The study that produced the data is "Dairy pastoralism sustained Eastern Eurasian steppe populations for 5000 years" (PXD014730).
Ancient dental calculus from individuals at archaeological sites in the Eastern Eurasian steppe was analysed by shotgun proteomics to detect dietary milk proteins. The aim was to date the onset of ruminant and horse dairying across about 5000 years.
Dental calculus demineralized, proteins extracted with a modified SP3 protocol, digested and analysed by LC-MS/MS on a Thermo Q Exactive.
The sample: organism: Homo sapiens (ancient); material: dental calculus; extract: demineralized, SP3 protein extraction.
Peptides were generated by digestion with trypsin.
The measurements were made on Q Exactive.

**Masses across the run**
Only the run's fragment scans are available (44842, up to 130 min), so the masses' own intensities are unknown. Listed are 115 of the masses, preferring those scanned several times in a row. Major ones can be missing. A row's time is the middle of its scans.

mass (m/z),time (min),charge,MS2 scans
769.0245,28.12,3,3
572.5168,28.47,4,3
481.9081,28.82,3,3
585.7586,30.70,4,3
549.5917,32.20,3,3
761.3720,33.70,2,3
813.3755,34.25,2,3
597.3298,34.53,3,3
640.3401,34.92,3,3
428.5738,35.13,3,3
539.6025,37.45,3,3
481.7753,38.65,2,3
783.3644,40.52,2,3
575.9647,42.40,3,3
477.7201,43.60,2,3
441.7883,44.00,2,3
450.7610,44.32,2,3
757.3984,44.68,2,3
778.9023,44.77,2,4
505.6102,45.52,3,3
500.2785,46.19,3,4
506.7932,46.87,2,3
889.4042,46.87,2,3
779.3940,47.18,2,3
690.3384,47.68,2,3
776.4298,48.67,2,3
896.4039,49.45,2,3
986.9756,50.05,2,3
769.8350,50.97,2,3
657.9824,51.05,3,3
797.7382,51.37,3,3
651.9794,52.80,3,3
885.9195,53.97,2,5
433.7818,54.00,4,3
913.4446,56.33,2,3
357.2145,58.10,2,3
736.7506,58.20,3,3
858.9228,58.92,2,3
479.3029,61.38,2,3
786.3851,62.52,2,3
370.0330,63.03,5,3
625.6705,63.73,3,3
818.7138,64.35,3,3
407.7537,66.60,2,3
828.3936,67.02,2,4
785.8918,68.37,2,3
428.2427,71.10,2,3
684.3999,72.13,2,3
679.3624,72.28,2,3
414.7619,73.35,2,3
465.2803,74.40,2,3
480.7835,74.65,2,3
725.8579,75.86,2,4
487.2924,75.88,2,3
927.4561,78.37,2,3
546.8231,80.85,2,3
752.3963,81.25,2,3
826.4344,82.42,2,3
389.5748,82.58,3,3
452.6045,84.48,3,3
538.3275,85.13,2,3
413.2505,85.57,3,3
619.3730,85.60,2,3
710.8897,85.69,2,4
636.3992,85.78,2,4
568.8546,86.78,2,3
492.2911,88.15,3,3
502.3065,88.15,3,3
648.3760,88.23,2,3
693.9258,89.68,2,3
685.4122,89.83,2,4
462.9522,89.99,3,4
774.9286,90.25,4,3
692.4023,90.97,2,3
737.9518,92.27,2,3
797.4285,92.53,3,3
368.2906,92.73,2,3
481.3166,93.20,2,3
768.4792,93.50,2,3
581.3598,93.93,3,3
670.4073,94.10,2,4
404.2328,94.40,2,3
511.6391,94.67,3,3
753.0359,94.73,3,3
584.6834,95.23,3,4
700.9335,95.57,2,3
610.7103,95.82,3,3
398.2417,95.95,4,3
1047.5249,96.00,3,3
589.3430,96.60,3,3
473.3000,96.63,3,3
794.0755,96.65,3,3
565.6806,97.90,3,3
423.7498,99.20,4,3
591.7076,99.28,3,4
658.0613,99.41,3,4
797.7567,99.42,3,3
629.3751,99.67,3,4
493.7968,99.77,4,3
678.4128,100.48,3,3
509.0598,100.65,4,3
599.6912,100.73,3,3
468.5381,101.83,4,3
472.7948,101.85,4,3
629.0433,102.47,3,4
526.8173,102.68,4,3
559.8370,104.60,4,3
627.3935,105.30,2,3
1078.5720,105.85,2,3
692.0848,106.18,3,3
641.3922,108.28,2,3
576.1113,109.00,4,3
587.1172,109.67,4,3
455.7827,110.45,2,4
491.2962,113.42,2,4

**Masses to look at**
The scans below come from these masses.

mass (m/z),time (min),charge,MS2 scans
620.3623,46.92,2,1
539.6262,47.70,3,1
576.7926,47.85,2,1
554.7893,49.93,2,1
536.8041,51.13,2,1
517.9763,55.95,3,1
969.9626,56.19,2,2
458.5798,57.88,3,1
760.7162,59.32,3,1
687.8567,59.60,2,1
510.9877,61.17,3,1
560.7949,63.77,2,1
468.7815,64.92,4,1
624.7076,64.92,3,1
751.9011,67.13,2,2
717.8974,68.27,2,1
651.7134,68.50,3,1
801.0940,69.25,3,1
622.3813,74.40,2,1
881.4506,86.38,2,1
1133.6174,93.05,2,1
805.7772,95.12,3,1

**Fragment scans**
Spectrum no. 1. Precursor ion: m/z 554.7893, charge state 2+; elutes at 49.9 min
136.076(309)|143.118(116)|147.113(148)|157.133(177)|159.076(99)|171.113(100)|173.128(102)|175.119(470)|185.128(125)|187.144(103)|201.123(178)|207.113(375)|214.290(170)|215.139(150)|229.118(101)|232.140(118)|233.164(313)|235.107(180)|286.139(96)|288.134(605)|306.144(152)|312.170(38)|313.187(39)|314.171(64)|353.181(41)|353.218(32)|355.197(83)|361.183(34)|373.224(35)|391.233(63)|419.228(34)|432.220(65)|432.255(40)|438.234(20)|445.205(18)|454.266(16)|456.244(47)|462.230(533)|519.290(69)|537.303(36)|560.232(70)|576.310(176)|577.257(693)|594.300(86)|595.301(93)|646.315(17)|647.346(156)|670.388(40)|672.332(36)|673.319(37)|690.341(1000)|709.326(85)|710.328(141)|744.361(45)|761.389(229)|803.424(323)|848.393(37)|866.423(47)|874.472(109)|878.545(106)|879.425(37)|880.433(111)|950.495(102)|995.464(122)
Matched peaks: y1 = 175.119, y4 = 432.255, y5 = 519.290, y6 = 576.310, y7 = 647.346, y8 = 761.389, y9 = 874.472, b2 = 235.107, b4 = 462.230, y8-17 = 744.361, b4-17 = 445.205, a2 = 207.113
ID: SFLNAGSSGLR
Posterior probability: 0.95

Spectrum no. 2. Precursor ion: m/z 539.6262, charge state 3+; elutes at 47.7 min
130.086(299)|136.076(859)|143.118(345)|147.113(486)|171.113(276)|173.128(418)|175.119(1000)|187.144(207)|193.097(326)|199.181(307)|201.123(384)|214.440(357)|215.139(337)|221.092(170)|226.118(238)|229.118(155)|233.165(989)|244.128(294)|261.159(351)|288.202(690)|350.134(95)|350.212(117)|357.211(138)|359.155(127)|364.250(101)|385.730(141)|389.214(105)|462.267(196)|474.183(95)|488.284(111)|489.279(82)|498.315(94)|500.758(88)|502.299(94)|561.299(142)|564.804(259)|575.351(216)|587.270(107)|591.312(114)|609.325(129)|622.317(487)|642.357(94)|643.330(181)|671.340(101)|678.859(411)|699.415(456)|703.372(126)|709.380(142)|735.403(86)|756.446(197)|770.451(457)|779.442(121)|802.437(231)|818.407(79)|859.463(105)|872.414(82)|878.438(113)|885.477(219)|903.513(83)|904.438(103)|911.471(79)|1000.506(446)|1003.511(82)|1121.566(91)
Matched peaks: none
ID: no confident match

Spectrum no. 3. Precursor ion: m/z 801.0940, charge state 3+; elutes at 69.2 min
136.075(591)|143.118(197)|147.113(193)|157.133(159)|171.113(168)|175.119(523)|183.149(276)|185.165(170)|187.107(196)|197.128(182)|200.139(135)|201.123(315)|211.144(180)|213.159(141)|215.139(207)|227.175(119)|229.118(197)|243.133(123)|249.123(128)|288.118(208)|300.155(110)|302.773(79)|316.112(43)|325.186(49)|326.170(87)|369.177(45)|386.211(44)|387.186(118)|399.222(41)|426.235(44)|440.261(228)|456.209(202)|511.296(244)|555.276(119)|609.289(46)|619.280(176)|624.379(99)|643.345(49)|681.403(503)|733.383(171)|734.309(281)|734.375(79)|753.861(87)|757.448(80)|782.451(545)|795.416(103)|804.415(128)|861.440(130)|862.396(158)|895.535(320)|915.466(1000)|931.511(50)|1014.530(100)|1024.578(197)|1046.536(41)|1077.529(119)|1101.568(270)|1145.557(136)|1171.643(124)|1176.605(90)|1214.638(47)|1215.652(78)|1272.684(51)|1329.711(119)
Matched peaks: y1 = 175.119, y4 = 440.261, y5 = 511.296, y6 = 624.379, y7 = 681.403, y8 = 782.451, y9 = 895.535, y10 = 1024.578, y11 = 1171.643, y12 = 1272.684, y13 = 1329.711, b5 = 619.280, b6 = 734.309, b7 = 862.396, b13^2 = 753.861, a2 = 249.123, parent-17^3 = 795.416, DN[+0.9840]KP internal = 456.209
ID: EFARDN[+0.9840]KPLGTFELTGIAPAPR
Posterior probability: 0.98

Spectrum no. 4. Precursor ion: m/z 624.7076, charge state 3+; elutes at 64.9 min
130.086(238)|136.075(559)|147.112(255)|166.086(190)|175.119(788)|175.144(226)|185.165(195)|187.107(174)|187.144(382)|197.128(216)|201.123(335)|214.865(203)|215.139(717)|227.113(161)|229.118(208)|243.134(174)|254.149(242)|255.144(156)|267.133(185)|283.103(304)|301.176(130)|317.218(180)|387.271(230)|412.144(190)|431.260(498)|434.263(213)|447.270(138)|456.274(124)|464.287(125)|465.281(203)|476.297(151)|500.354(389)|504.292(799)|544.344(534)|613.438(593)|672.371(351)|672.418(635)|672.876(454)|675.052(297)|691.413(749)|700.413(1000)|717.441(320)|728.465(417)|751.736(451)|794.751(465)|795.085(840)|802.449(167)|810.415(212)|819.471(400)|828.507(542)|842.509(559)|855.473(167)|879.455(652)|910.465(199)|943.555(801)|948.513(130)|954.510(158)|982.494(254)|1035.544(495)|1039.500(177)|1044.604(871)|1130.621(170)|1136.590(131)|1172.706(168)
Matched peaks: y1 = 175.119, y3 = 387.271, y4 = 500.354, y5 = 613.438, y6 = 728.465, y7 = 842.509, y8 = 943.555, y9 = 1044.604, y10 = 1172.706, b4 = 504.292, b5^2 = 301.176, b6 = 700.413, b7 = 828.507, b8^2 = 465.281, b2-17 = 227.113, b8-18^2 = 456.274, a4 = 476.297, a6 = 672.418
ID: SRFLPVKTTNDLLLVR
Posterior probability: 0.99

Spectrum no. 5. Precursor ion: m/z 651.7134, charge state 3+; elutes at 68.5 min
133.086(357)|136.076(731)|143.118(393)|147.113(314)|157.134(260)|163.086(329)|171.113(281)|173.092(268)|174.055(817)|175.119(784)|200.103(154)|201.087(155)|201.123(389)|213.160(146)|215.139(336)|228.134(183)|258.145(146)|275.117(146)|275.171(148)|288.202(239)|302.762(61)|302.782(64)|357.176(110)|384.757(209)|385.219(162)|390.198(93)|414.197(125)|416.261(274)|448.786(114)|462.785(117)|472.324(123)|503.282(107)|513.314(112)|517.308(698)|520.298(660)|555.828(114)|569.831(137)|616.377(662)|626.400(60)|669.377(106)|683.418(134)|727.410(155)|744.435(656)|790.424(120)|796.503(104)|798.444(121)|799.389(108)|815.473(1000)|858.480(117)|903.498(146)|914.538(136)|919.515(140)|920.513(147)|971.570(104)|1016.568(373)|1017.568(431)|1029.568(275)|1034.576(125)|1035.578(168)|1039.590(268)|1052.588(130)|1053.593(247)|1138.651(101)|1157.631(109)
Matched peaks: y1 = 175.119, y2 = 288.202, y4 = 416.261, y5 = 517.308, y6 = 616.377, y7 = 744.435, y8 = 815.473, y9 = 914.538, y10 = 1029.568, y12 = 1157.631, b3 = 385.219, b4 = 513.314, b5 = 626.400, b6 = 683.418, b7 = 796.503, b9^2 = 462.785, b10 = 1039.590, b10^2 = 520.298, b11 = 1138.651, b11^2 = 569.831, b13^2 = 669.377, y7-17 = 727.410, y8-17 = 798.444, LG-28 internal = 143.118, LG internal = 171.113, AQ internal = 200.103, VT internal = 201.123, QV internal = 228.134, VTG internal = 258.145, LGAD internal = 357.176, DVAQ internal = 414.197
ID: RLDKLGLGADVAQVTGALR
Posterior probability: 0.99

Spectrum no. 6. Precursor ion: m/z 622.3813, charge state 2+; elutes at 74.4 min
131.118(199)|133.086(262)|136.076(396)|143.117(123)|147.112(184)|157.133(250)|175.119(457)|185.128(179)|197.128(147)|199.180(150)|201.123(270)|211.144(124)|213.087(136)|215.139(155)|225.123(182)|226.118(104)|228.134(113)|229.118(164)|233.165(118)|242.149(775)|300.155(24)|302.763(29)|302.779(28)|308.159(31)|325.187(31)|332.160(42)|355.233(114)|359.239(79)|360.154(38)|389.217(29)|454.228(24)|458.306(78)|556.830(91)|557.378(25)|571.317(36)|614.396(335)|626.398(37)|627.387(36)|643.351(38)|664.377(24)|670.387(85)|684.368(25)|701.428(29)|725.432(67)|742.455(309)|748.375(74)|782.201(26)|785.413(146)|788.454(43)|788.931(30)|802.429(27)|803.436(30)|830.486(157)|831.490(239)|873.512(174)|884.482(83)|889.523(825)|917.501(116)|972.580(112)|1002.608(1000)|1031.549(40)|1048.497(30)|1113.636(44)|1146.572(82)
Matched peaks: y1 = 175.119, y3 = 359.239, y4 = 458.306, y5 = 557.378, y6 = 614.396, y7 = 742.455, y8 = 889.523, y9 = 1002.608, b2 = 242.149, b3 = 355.233, y7-17 = 725.432, y10-17 = 1113.636, b2-17 = 225.123, LA-28 internal = 157.133, LA internal = 185.128, QIF internal = 389.217
ID: IQIFQGVVLAR
Posterior probability: 0.99

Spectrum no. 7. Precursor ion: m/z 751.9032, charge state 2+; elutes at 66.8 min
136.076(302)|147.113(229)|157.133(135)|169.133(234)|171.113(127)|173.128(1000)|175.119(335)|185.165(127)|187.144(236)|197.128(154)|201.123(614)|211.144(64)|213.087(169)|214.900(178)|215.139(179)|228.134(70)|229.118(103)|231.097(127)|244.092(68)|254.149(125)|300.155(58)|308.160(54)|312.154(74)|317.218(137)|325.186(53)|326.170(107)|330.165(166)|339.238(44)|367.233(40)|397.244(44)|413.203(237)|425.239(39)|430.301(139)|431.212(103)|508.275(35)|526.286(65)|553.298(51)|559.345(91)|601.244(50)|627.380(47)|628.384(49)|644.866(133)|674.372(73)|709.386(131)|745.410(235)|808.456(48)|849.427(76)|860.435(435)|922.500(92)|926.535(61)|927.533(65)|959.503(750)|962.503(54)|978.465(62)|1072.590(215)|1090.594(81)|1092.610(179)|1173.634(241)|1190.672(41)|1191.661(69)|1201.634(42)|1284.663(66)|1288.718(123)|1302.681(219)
Matched peaks: y1 = 147.113, y3 = 317.218, y4 = 430.301, y5 = 559.345, y6 = 674.372, y7 = 745.410, y8 = 860.435, y9 = 959.503, y10 = 1072.590, y11 = 1173.634, y12 = 1302.681, b2 = 201.123, b3 = 330.165, b4 = 431.212, y12-18 = 1284.663, b3-18 = 312.154, b4-18 = 413.203, b5-18 = 526.286, a2 = 173.128, LG internal = 171.113, TI-28 internal = 187.144, TI-18 internal = 197.128, Q[+0.9840]T-18 internal = 213.087, TI internal = 215.139, VQ[+0.9840] internal = 229.118, Q[+0.9840]T internal = 231.097, ELG internal = 300.155
ID: TVQ[+0.9840]TIVDADELGIK
Posterior probability: 0.99

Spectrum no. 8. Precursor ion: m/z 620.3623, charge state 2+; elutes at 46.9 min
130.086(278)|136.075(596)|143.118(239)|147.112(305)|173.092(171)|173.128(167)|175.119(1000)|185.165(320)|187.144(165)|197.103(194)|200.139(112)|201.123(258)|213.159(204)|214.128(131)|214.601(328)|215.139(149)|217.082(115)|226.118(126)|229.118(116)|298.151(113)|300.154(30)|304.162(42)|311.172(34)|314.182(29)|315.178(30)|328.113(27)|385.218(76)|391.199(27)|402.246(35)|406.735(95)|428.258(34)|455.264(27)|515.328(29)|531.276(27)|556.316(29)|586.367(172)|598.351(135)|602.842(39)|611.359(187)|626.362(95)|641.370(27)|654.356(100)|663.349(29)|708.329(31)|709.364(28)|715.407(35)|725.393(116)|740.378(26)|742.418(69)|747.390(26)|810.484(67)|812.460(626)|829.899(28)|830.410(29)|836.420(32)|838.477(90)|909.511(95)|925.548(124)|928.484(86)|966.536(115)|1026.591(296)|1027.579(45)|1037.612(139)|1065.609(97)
Matched peaks: none
ID: unassigned

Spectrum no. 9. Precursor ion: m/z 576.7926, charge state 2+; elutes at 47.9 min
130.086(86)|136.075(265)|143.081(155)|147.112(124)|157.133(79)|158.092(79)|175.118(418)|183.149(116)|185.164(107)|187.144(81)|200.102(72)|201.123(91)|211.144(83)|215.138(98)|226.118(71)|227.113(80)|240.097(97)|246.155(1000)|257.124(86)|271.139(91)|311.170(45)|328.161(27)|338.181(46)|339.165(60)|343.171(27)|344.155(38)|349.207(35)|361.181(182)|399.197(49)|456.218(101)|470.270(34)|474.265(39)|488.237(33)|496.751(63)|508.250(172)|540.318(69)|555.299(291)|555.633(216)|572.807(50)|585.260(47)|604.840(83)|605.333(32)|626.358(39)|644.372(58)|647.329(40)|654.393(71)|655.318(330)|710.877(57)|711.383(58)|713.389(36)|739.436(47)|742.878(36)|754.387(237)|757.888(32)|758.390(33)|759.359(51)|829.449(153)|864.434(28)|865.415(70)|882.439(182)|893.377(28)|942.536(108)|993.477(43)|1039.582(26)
Matched peaks: y1 = 175.118, y2 = 246.155, y3 = 361.181, y4 = 508.250, y5 = 655.318, y5^2 = 328.161, y6 = 754.387, y7 = 882.439, b2 = 143.081, b3 = 271.139, b4 = 399.197, y1-17 = 158.092, y3-18 = 343.171, y3-17 = 344.155, y7-18 = 864.434, y7-17 = 865.415, y8-17 = 993.477, y8-18^2 = 496.751, AQ internal = 200.102, QQ internal = 257.124
ID: AAQQVFFDAR
Posterior probability: 0.99

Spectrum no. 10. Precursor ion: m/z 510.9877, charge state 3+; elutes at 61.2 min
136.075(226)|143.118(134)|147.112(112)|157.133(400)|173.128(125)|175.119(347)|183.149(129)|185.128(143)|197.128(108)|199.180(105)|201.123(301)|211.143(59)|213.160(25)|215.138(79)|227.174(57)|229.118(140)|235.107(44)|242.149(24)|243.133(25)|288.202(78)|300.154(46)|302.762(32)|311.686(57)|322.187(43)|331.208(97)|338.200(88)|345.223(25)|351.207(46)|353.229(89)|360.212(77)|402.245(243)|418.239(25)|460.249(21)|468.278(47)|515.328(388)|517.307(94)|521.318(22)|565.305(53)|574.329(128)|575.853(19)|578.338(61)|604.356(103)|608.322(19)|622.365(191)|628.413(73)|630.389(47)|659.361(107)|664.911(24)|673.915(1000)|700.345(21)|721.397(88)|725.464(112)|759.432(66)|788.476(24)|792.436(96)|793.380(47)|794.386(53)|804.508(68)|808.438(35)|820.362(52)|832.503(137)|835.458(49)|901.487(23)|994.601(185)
Matched peaks: y1 = 175.119, y3 = 331.208, y4 = 402.245, y5 = 515.328, y6 = 628.413, y7 = 725.464, y10 = 994.601, y11^2 = 575.853, y13^2 = 673.915, b2 = 185.128, y13-18^2 = 664.911, b8-18 = 788.476, a2 = 157.133, LP-28 internal = 183.149, PV internal = 197.128, IL-28 internal = 199.180, LP internal = 211.143, IL internal = 227.174, LAG internal = 242.149, PVR internal = 353.229, PVRPA internal = 521.318, PVRPAT internal = 622.365
ID: ALPVRPATPILAGVR
Posterior probability: 0.99

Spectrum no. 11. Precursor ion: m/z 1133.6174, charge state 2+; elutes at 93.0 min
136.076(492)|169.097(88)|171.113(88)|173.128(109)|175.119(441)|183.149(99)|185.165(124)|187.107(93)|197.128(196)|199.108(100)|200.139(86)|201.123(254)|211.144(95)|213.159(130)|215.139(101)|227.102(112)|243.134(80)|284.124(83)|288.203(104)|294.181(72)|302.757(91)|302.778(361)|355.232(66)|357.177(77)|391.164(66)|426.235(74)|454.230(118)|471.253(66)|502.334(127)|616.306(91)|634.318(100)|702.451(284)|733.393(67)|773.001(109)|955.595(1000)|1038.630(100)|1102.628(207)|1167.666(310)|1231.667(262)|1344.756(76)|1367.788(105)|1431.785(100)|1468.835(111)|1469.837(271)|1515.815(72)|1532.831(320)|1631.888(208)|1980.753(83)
Matched peaks: y1 = 175.119, y2 = 288.203, y4 = 502.334, y6 = 702.451, y9 = 955.595, y10 = 1102.628, y11 = 1231.667, y12 = 1344.756, y13 = 1431.785, y14 = 1532.831, y15 = 1631.888, b2 = 201.123, b5 = 471.253, b6 = 634.318, b7 = 733.393, y10-64 = 1038.630, y11-64 = 1167.666, y13-64 = 1367.788, y14-64 = 1468.835, y14-17 = 1515.815, b5-17 = 454.230, b6-18 = 616.306, a2 = 173.128, VS-18 internal = 169.097, LV-28 internal = 185.165, VS internal = 187.107, IT-18 internal = 197.128, LV internal = 213.159, IT internal = 215.139, LE internal = 243.134, imm(Y) = 136.076, y14-64 M+1 = 1469.837
ID: SLVGNYVTSLEM[+15.9949]PGVSITLLR as its M+1 isotope
Posterior probability: 0.99

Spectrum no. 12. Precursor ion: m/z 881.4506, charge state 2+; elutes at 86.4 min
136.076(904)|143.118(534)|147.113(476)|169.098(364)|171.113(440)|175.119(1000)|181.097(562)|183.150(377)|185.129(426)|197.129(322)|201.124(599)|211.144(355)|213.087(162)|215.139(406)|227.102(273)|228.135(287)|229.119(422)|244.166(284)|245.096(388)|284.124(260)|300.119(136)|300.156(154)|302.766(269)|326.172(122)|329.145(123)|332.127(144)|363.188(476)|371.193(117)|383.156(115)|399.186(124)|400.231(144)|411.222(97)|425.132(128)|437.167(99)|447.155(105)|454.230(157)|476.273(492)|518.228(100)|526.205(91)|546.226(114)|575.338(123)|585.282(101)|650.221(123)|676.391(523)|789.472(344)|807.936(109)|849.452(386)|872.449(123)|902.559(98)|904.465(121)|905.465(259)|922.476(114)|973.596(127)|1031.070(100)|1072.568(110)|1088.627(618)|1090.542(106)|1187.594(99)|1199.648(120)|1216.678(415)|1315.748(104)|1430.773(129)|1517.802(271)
Matched peaks: y1 = 147.113, y3 = 363.188, y4 = 476.273, y5 = 575.338, y6 = 676.391, y7 = 789.472, y8 = 902.559, y9 = 973.596, y10 = 1088.627, y11 = 1216.678, y12 = 1315.748, y13 = 1430.773, y14 = 1517.802, y15^2 = 807.936, b2 = 245.096, b3 = 332.127, b4 = 447.155, b5 = 546.226, y11-17 = 1199.648, b2-64 = 181.097, b4-64 = 383.156, a5 = 518.228, parent-64^2 = 849.452, parent-18^2 = 872.449, PSD internal = 300.119, DAL internal = 300.156, PSDV internal = 399.186
ID: M[+15.9949]PSDVQDALITVLSEK
Posterior probability: 0.99

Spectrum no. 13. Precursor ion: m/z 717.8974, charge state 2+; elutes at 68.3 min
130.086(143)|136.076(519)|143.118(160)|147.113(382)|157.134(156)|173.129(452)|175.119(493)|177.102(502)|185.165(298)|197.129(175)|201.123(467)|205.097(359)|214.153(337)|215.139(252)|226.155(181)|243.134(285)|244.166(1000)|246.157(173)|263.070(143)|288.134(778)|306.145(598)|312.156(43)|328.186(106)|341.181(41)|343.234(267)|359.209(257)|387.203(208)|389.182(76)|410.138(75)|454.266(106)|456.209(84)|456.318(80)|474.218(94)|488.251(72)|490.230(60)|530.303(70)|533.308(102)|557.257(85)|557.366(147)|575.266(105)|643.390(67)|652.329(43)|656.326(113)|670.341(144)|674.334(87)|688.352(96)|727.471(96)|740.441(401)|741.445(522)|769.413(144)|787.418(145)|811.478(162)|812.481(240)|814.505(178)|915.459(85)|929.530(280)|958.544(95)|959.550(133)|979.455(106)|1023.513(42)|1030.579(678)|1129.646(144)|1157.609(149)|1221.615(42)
Matched peaks: y1 = 147.113, y2 = 244.166, y3 = 343.234, y4 = 456.318, y5 = 557.366, y7 = 727.471, y8 = 814.505, y9 = 929.530, y10 = 1030.579, y11 = 1129.646, b2 = 205.097, b3 = 306.145, y1-17 = 130.086, y2-18 = 226.155, b3-18 = 288.134, b4-18 = 387.203, b5-18 = 488.251, a2 = 177.102, TV-28 internal = 173.129, VP internal = 197.129, TV internal = 201.123, IT internal = 215.139
ID: GFTVTDSGITIVPK
Posterior probability: 0.99

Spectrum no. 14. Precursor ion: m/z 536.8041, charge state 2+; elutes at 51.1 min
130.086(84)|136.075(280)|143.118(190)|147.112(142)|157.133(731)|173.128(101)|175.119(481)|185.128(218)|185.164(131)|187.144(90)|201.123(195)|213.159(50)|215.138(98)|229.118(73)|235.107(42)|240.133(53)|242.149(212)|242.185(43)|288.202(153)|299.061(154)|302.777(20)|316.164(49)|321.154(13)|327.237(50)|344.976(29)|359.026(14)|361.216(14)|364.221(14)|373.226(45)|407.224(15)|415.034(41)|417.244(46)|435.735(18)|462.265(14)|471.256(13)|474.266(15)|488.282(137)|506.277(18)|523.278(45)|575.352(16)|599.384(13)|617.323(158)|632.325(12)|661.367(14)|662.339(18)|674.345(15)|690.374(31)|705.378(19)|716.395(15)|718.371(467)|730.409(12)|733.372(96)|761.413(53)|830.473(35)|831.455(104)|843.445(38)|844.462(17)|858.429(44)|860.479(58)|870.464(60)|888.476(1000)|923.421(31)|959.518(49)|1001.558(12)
Matched peaks: y1 = 175.119, y2 = 288.202, y3 = 417.244, y4 = 488.282, y5 = 617.323, y6 = 718.371, y7 = 831.455, y8 = 888.476, y9 = 1001.558, b2 = 185.128, b3 = 242.149, y4-17 = 471.256, y7-18^2 = 407.224, y8-18 = 870.464, y8-18^2 = 435.735, a2 = 157.133, LT-28 internal = 187.144, LT internal = 215.138
ID: AIGLTEAEIR
Posterior probability: 0.99

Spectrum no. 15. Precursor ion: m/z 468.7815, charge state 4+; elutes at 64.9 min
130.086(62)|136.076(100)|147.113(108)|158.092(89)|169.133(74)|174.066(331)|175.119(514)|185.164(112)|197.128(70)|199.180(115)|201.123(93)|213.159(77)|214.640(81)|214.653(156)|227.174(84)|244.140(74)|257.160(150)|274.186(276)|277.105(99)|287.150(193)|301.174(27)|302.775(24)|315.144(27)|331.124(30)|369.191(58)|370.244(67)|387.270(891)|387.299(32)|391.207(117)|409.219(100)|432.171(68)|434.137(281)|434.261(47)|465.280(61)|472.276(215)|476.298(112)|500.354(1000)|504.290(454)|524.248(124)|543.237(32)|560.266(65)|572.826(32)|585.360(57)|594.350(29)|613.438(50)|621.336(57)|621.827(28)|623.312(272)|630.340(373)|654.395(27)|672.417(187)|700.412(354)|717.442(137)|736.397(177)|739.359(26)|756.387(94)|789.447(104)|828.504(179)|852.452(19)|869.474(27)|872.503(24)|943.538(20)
Same neutral mass as scan 4, at another charge and at about the same time. The peaks in common include scan 4's b5^2, b6, b7, b8^2, y1, y3, y4 and y5.
Matched peaks: y1 = 175.119, y2 = 274.186, y3 = 387.270, y4 = 500.354, y5 = 613.438, y8^2 = 472.276, b2 = 244.140, b3 = 391.207, b4 = 504.290, b5^2 = 301.174, b6 = 700.412, b7 = 828.504, b8^2 = 465.280, b10^2 = 572.826, b11^2 = 630.340, y1-17 = 158.092, y2-17 = 257.160, y3-17 = 370.244, b11-18^2 = 621.336, b11-17^2 = 621.827, a4 = 476.298, a6 = 672.417, PV-28 internal = 169.133, LV-28 internal = 185.164, PV internal = 197.128, LL-28 internal = 199.180, LV internal = 213.159, LL internal = 227.174, TND internal = 331.124, TTND internal = 432.171
ID: SRFLPVKTTNDLLLVR
Posterior probability: 0.99

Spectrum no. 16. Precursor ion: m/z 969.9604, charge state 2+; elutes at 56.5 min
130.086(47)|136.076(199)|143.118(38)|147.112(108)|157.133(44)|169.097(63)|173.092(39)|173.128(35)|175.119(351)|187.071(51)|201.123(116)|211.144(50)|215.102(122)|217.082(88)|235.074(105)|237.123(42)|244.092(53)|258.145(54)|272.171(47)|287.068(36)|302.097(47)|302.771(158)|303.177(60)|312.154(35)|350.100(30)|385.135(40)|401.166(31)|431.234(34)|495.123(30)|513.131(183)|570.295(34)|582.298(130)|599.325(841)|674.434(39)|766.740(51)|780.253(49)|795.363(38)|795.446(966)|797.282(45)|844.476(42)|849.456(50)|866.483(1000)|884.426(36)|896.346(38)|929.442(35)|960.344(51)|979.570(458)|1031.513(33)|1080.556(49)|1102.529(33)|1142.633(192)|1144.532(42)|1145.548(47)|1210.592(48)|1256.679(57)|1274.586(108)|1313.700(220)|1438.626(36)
Matched peaks: y1 = 175.119, y2 = 303.177, y3 = 431.234, y5 = 599.325, y7 = 795.446, y8 = 866.483, y9 = 979.570, y10 = 1142.633, y11 = 1256.679, y12 = 1313.700, b2 = 235.074, b3 = 350.100, b4 = 513.131, b7 = 797.282, b8 = 960.344, y5-17 = 582.298, y8-17 = 849.456, b4-18 = 495.123, b7-17 = 780.253, b8-64 = 896.346, AP internal = 169.097, imm(Y) = 136.076
ID: M[+15.9949]SDM[+31.9898]LGNYIAPVPAQQR
Posterior probability: 0.90

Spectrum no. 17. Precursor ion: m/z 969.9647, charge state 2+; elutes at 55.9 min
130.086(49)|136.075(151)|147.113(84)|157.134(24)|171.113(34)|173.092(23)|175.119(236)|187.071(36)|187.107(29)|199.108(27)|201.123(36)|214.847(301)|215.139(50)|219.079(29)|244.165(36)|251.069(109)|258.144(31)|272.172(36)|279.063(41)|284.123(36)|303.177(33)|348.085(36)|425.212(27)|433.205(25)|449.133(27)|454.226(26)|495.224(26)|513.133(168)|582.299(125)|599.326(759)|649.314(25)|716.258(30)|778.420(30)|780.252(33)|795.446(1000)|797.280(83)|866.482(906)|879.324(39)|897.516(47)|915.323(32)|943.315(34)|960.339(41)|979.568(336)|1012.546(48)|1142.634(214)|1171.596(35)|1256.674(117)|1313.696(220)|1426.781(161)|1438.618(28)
The same precursor as scan 16. A modification may sit on another residue here, which would move the fragments between the two sites. Shared peaks include scan 16's y2, y5, y7, y8, y9, y10, y11 and y12.
Matched peaks: y1 = 175.119, y2 = 303.177, y5 = 599.326, y7 = 795.446, y8 = 866.482, y9 = 979.568, y10 = 1142.634, y11 = 1256.674, y12 = 1313.696, y13 = 1426.781, b2 = 251.069, b4 = 513.133, b7 = 797.280, b8 = 960.339, y5-17 = 582.299, y7-17 = 778.420, b3-18 = 348.085, b4-64 = 449.133, b7-17 = 780.252, b8-17 = 943.315, LG internal = 171.113, PAQQ internal = 425.212, imm(Y) = 136.075
ID: M[+31.9898]SDM[+15.9949]LGNYIAPVPAQQR
Posterior probability: 0.85

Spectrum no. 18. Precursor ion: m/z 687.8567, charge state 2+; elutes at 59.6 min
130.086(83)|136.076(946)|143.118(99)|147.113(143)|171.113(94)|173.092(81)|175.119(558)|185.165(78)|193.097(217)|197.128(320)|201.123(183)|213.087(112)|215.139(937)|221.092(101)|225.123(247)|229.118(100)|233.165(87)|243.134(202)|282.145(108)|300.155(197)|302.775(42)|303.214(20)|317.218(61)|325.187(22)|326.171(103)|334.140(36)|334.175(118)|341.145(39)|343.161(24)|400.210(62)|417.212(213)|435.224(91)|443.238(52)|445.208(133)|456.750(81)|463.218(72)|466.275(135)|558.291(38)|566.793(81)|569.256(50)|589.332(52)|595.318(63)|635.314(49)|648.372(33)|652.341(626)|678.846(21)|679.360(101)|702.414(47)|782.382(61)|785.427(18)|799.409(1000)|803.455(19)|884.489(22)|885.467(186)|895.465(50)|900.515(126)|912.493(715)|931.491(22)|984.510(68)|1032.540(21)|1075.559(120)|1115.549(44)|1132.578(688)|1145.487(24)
Matched peaks: y1 = 175.119, y2 = 303.214, y3 = 466.275, y4 = 595.318, y5 = 652.341, y6 = 799.409, y6^2 = 400.210, y7 = 912.493, y7^2 = 456.750, y8 = 1075.559, y9 = 1132.578, y9^2 = 566.793, b2 = 243.134, b3 = 300.155, b4 = 463.218, y5-17 = 635.314, y6-17 = 782.382, y7-17 = 895.465, y9-17 = 1115.549, b2-18 = 225.123, b3-18 = 282.145, b4-18 = 445.208, b5-18 = 558.291, a2 = 215.139, a4 = 435.224, parent-18^2 = 678.846, IG-28 internal = 143.118, IG internal = 171.113, GY-28 internal = 193.097, GY internal = 221.092, FGQ[+0.9840] internal = 334.140, IGY internal = 334.175, imm(Y) = 136.076
ID: EIGYLFGQ[+0.9840]YKR
Posterior probability: 0.99

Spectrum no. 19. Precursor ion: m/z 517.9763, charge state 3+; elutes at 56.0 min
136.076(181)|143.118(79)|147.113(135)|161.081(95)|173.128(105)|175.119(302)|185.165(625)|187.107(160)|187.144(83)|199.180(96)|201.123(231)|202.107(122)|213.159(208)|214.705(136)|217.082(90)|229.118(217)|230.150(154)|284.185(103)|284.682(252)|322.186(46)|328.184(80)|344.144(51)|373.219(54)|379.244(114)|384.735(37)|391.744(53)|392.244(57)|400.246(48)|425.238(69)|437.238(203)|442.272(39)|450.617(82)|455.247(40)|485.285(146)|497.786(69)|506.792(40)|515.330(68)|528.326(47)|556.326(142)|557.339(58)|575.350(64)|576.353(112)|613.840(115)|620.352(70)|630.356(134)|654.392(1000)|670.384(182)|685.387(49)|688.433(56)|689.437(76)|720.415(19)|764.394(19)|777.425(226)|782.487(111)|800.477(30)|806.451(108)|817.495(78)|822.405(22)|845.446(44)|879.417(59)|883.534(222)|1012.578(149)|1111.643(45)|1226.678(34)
Matched peaks: y1 = 175.119, y3 = 373.219, y5 = 557.339, y6 = 654.392, y7 = 782.487, y7^2 = 391.744, y8 = 883.534, y8^2 = 442.272, y9 = 1012.578, y9^2 = 506.792, y10 = 1111.643, y10^2 = 556.326, y11 = 1226.678, y11^2 = 613.840, y12^2 = 670.384, b2 = 213.159, y9-18^2 = 497.786, a2 = 185.165, ID-28 internal = 201.123, ID internal = 229.118, TK internal = 230.150, VID internal = 328.184, DVE internal = 344.144
ID: LVIDVETKPAITPR
Posterior probability: 0.99

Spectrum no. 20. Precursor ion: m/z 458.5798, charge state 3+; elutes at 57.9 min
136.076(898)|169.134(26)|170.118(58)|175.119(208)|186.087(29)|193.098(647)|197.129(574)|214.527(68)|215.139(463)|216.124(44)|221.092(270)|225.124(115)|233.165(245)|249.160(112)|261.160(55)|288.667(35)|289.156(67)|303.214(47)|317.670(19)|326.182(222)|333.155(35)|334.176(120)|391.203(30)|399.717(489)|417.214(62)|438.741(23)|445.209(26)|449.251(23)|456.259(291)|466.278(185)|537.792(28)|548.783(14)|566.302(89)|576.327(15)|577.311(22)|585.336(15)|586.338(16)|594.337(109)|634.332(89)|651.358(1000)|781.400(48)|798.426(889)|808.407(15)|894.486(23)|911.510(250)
Compared with scan 18, the neutral mass is about 0.98 Da lighter. Shared peaks include that scan's y1, y2 and y3. Shifted by that mass, divided by the ion's charge: scan 18's y4 to 594.337, y5 to 651.358, y6 to 798.426, y6^2 to 399.717, y7 to 911.510.
Matched peaks: y1 = 175.119, y2 = 303.214, y3 = 466.278, y4 = 594.337, y5 = 651.358, y5^2 = 326.182, y6 = 798.426, y6^2 = 399.717, y7 = 911.510, y7^2 = 456.259, y8^2 = 537.792, y9^2 = 566.302, y3-17 = 449.251, y4-18 = 576.327, y4-17 = 577.311, y4-17^2 = 289.156, y5-17 = 634.332, y5-17^2 = 317.670, y6-17 = 781.400, y6-17^2 = 391.203, y7-17 = 894.486, b2-18 = 225.124, b4-18 = 445.209, a2 = 215.139, GQ internal = 186.087, GY-28 internal = 193.098, GY internal = 221.092, LF-28 internal = 233.165, LF internal = 261.160, FGQ internal = 333.155, IGY internal = 334.176, imm(Y) = 136.076
ID: EIGYLFGQYKR
Posterior probability: 0.99

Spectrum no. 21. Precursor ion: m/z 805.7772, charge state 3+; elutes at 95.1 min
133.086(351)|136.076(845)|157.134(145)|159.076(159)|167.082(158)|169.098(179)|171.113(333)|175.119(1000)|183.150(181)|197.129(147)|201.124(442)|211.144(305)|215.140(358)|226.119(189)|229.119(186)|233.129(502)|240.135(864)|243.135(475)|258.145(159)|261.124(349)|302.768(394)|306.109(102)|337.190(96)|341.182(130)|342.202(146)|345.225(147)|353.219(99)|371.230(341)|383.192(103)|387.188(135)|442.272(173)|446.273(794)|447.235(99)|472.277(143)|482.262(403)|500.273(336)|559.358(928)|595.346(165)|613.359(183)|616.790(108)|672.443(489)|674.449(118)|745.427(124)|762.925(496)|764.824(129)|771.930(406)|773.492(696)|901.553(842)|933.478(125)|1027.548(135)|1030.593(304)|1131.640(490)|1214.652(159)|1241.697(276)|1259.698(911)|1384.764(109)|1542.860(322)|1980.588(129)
Matched peaks: y1 = 175.119, y3 = 345.225, y4 = 446.273, y5 = 559.358, y6 = 672.443, y7 = 773.492, y8 = 901.553, y9 = 1030.593, y10 = 1131.640, y12 = 1259.698, y15 = 1542.860, y15^2 = 771.930, b2 = 159.076, b3 = 258.145, b4 = 371.230, b5 = 500.273, b6 = 613.359, y8-18^2 = 442.272, y12-18 = 1241.697, y15-18^2 = 762.925, b3-18 = 240.135, b4-18 = 353.219, b5-18 = 482.262, b6-18 = 595.346, a5 = 472.277, AV internal = 171.113, LP-28 internal = 183.150, TL-18 internal = 197.129, TV internal = 201.124, LP internal = 211.144, TL internal = 215.140, PY-28 internal = 233.129, IE internal = 243.135, PY internal = 261.124, PSVG internal = 341.182, VIE internal = 342.202, imm(Y) = 136.076
ID: GTVIELPYPSVGATEQTLLTAVR
Posterior probability: 0.99

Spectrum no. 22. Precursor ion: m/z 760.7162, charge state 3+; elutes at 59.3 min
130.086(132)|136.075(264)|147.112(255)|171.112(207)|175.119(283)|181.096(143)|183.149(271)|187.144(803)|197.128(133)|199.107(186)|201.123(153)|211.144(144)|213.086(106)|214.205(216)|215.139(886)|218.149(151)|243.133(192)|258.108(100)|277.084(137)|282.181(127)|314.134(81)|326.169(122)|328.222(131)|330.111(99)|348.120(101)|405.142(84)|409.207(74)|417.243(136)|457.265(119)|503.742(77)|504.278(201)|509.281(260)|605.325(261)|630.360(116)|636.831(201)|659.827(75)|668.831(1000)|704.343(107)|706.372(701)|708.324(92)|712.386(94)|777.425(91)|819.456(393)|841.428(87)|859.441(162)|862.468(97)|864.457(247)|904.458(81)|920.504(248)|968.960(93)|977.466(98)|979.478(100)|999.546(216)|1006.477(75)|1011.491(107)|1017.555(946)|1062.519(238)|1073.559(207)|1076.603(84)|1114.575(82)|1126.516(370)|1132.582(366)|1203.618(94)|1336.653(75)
Matched peaks: y1 = 147.112, y2 = 218.149, y4 = 417.243, y5 = 504.278, y6 = 605.325, y7 = 706.372, y8 = 819.456, y9 = 920.504, y10 = 1017.555, y10^2 = 509.281, y11 = 1132.582, y12 = 1203.618, b2 = 215.139, b3 = 328.222, b4 = 457.265, b8 = 859.441, b9 = 1006.477, y1-17 = 130.086, y2-17 = 201.123, y10-18 = 999.546, y11-18 = 1114.575, b2-18 = 197.128, b7-18 = 712.386, b8-18 = 841.428, a2 = 187.144, PT-28 internal = 171.112, PT-18 internal = 181.096, PT internal = 199.107, DP internal = 213.086, LE internal = 243.133, AAD internal = 258.108, Q[+0.9840]M[+15.9949] internal = 277.084, DPT internal = 314.134, AQ[+0.9840]M[+15.9949] internal = 348.120, M[+15.9949]AAD internal = 405.142
ID: TLLETTAQ[+0.9840]M[+15.9949]AADPTLTTSAQAK
Posterior probability: 0.99

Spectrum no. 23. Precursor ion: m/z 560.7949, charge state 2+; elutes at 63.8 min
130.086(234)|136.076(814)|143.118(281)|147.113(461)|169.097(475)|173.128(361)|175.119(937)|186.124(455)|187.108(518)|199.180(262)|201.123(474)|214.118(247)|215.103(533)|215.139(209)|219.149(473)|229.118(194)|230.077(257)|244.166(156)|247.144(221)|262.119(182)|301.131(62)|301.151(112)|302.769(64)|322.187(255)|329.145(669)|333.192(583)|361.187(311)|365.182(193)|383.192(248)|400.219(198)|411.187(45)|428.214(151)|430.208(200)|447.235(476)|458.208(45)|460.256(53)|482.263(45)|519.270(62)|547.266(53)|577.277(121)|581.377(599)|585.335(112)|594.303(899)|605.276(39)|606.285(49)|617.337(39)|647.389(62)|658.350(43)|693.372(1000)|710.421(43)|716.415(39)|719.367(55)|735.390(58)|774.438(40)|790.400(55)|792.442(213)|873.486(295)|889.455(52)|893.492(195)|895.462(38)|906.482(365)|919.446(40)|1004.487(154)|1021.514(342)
Matched peaks: y1 = 147.113, y2 = 333.192, y3 = 447.235, y4 = 594.303, y5 = 693.372, y6 = 792.442, y7 = 906.482, y8 = 1021.514, b2 = 215.103, b3 = 329.145, b4 = 428.214, y1-17 = 130.086, y3-17 = 430.208, y4-17 = 577.277, y7-17 = 889.455, y8-17 = 1004.487, b4-17 = 411.187, a2 = 187.108, a3 = 301.151, a4 = 400.219, NV-28 internal = 186.124, NV internal = 214.118, VF-28 internal = 219.149, DN internal = 230.077, VF internal = 247.144, FN internal = 262.119, NW internal = 301.131, VFN internal = 361.187, NVVF internal = 460.256, VFNW internal = 547.266
ID: VDNVVFNWK
Posterior probability: 0.99

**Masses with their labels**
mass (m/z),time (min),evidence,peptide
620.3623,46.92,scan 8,unassigned
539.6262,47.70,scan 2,unassigned
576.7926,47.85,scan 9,AAQQVFFDAR
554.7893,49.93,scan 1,SFLNAGSSGLR
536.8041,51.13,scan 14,AIGLTEAEIR
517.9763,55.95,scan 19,LVIDVETKPAITPR
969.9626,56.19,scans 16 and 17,M[+15.9949]SDM[+31.9898]LGNYIAPVPAQQR
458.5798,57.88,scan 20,EIGYLFGQYKR
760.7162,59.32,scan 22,TLLETTAQ[+0.9840]M[+15.9949]AADPTLTTSAQAK
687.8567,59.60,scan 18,EIGYLFGQ[+0.9840]YKR
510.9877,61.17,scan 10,ALPVRPATPILAGVR
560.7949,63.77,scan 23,VDNVVFNWK
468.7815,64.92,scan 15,SRFLPVKTTNDLLLVR
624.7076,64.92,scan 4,SRFLPVKTTNDLLLVR
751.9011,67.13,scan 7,TVQ[+0.9840]TIVDADELGIK
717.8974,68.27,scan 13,GFTVTDSGITIVPK
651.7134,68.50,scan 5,RLDKLGLGADVAQVTGALR
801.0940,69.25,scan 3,EFARDN[+0.9840]KPLGTFELTGIAPAPR
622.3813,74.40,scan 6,IQIFQGVVLAR
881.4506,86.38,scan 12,M[+15.9949]PSDVQDALITVLSEK
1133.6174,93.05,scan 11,SLVGNYVTSLEM[+15.9949]PGVSITLLR as its M+1 isotope
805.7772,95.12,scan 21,GTVIELPYPSVGATEQTLLTAVR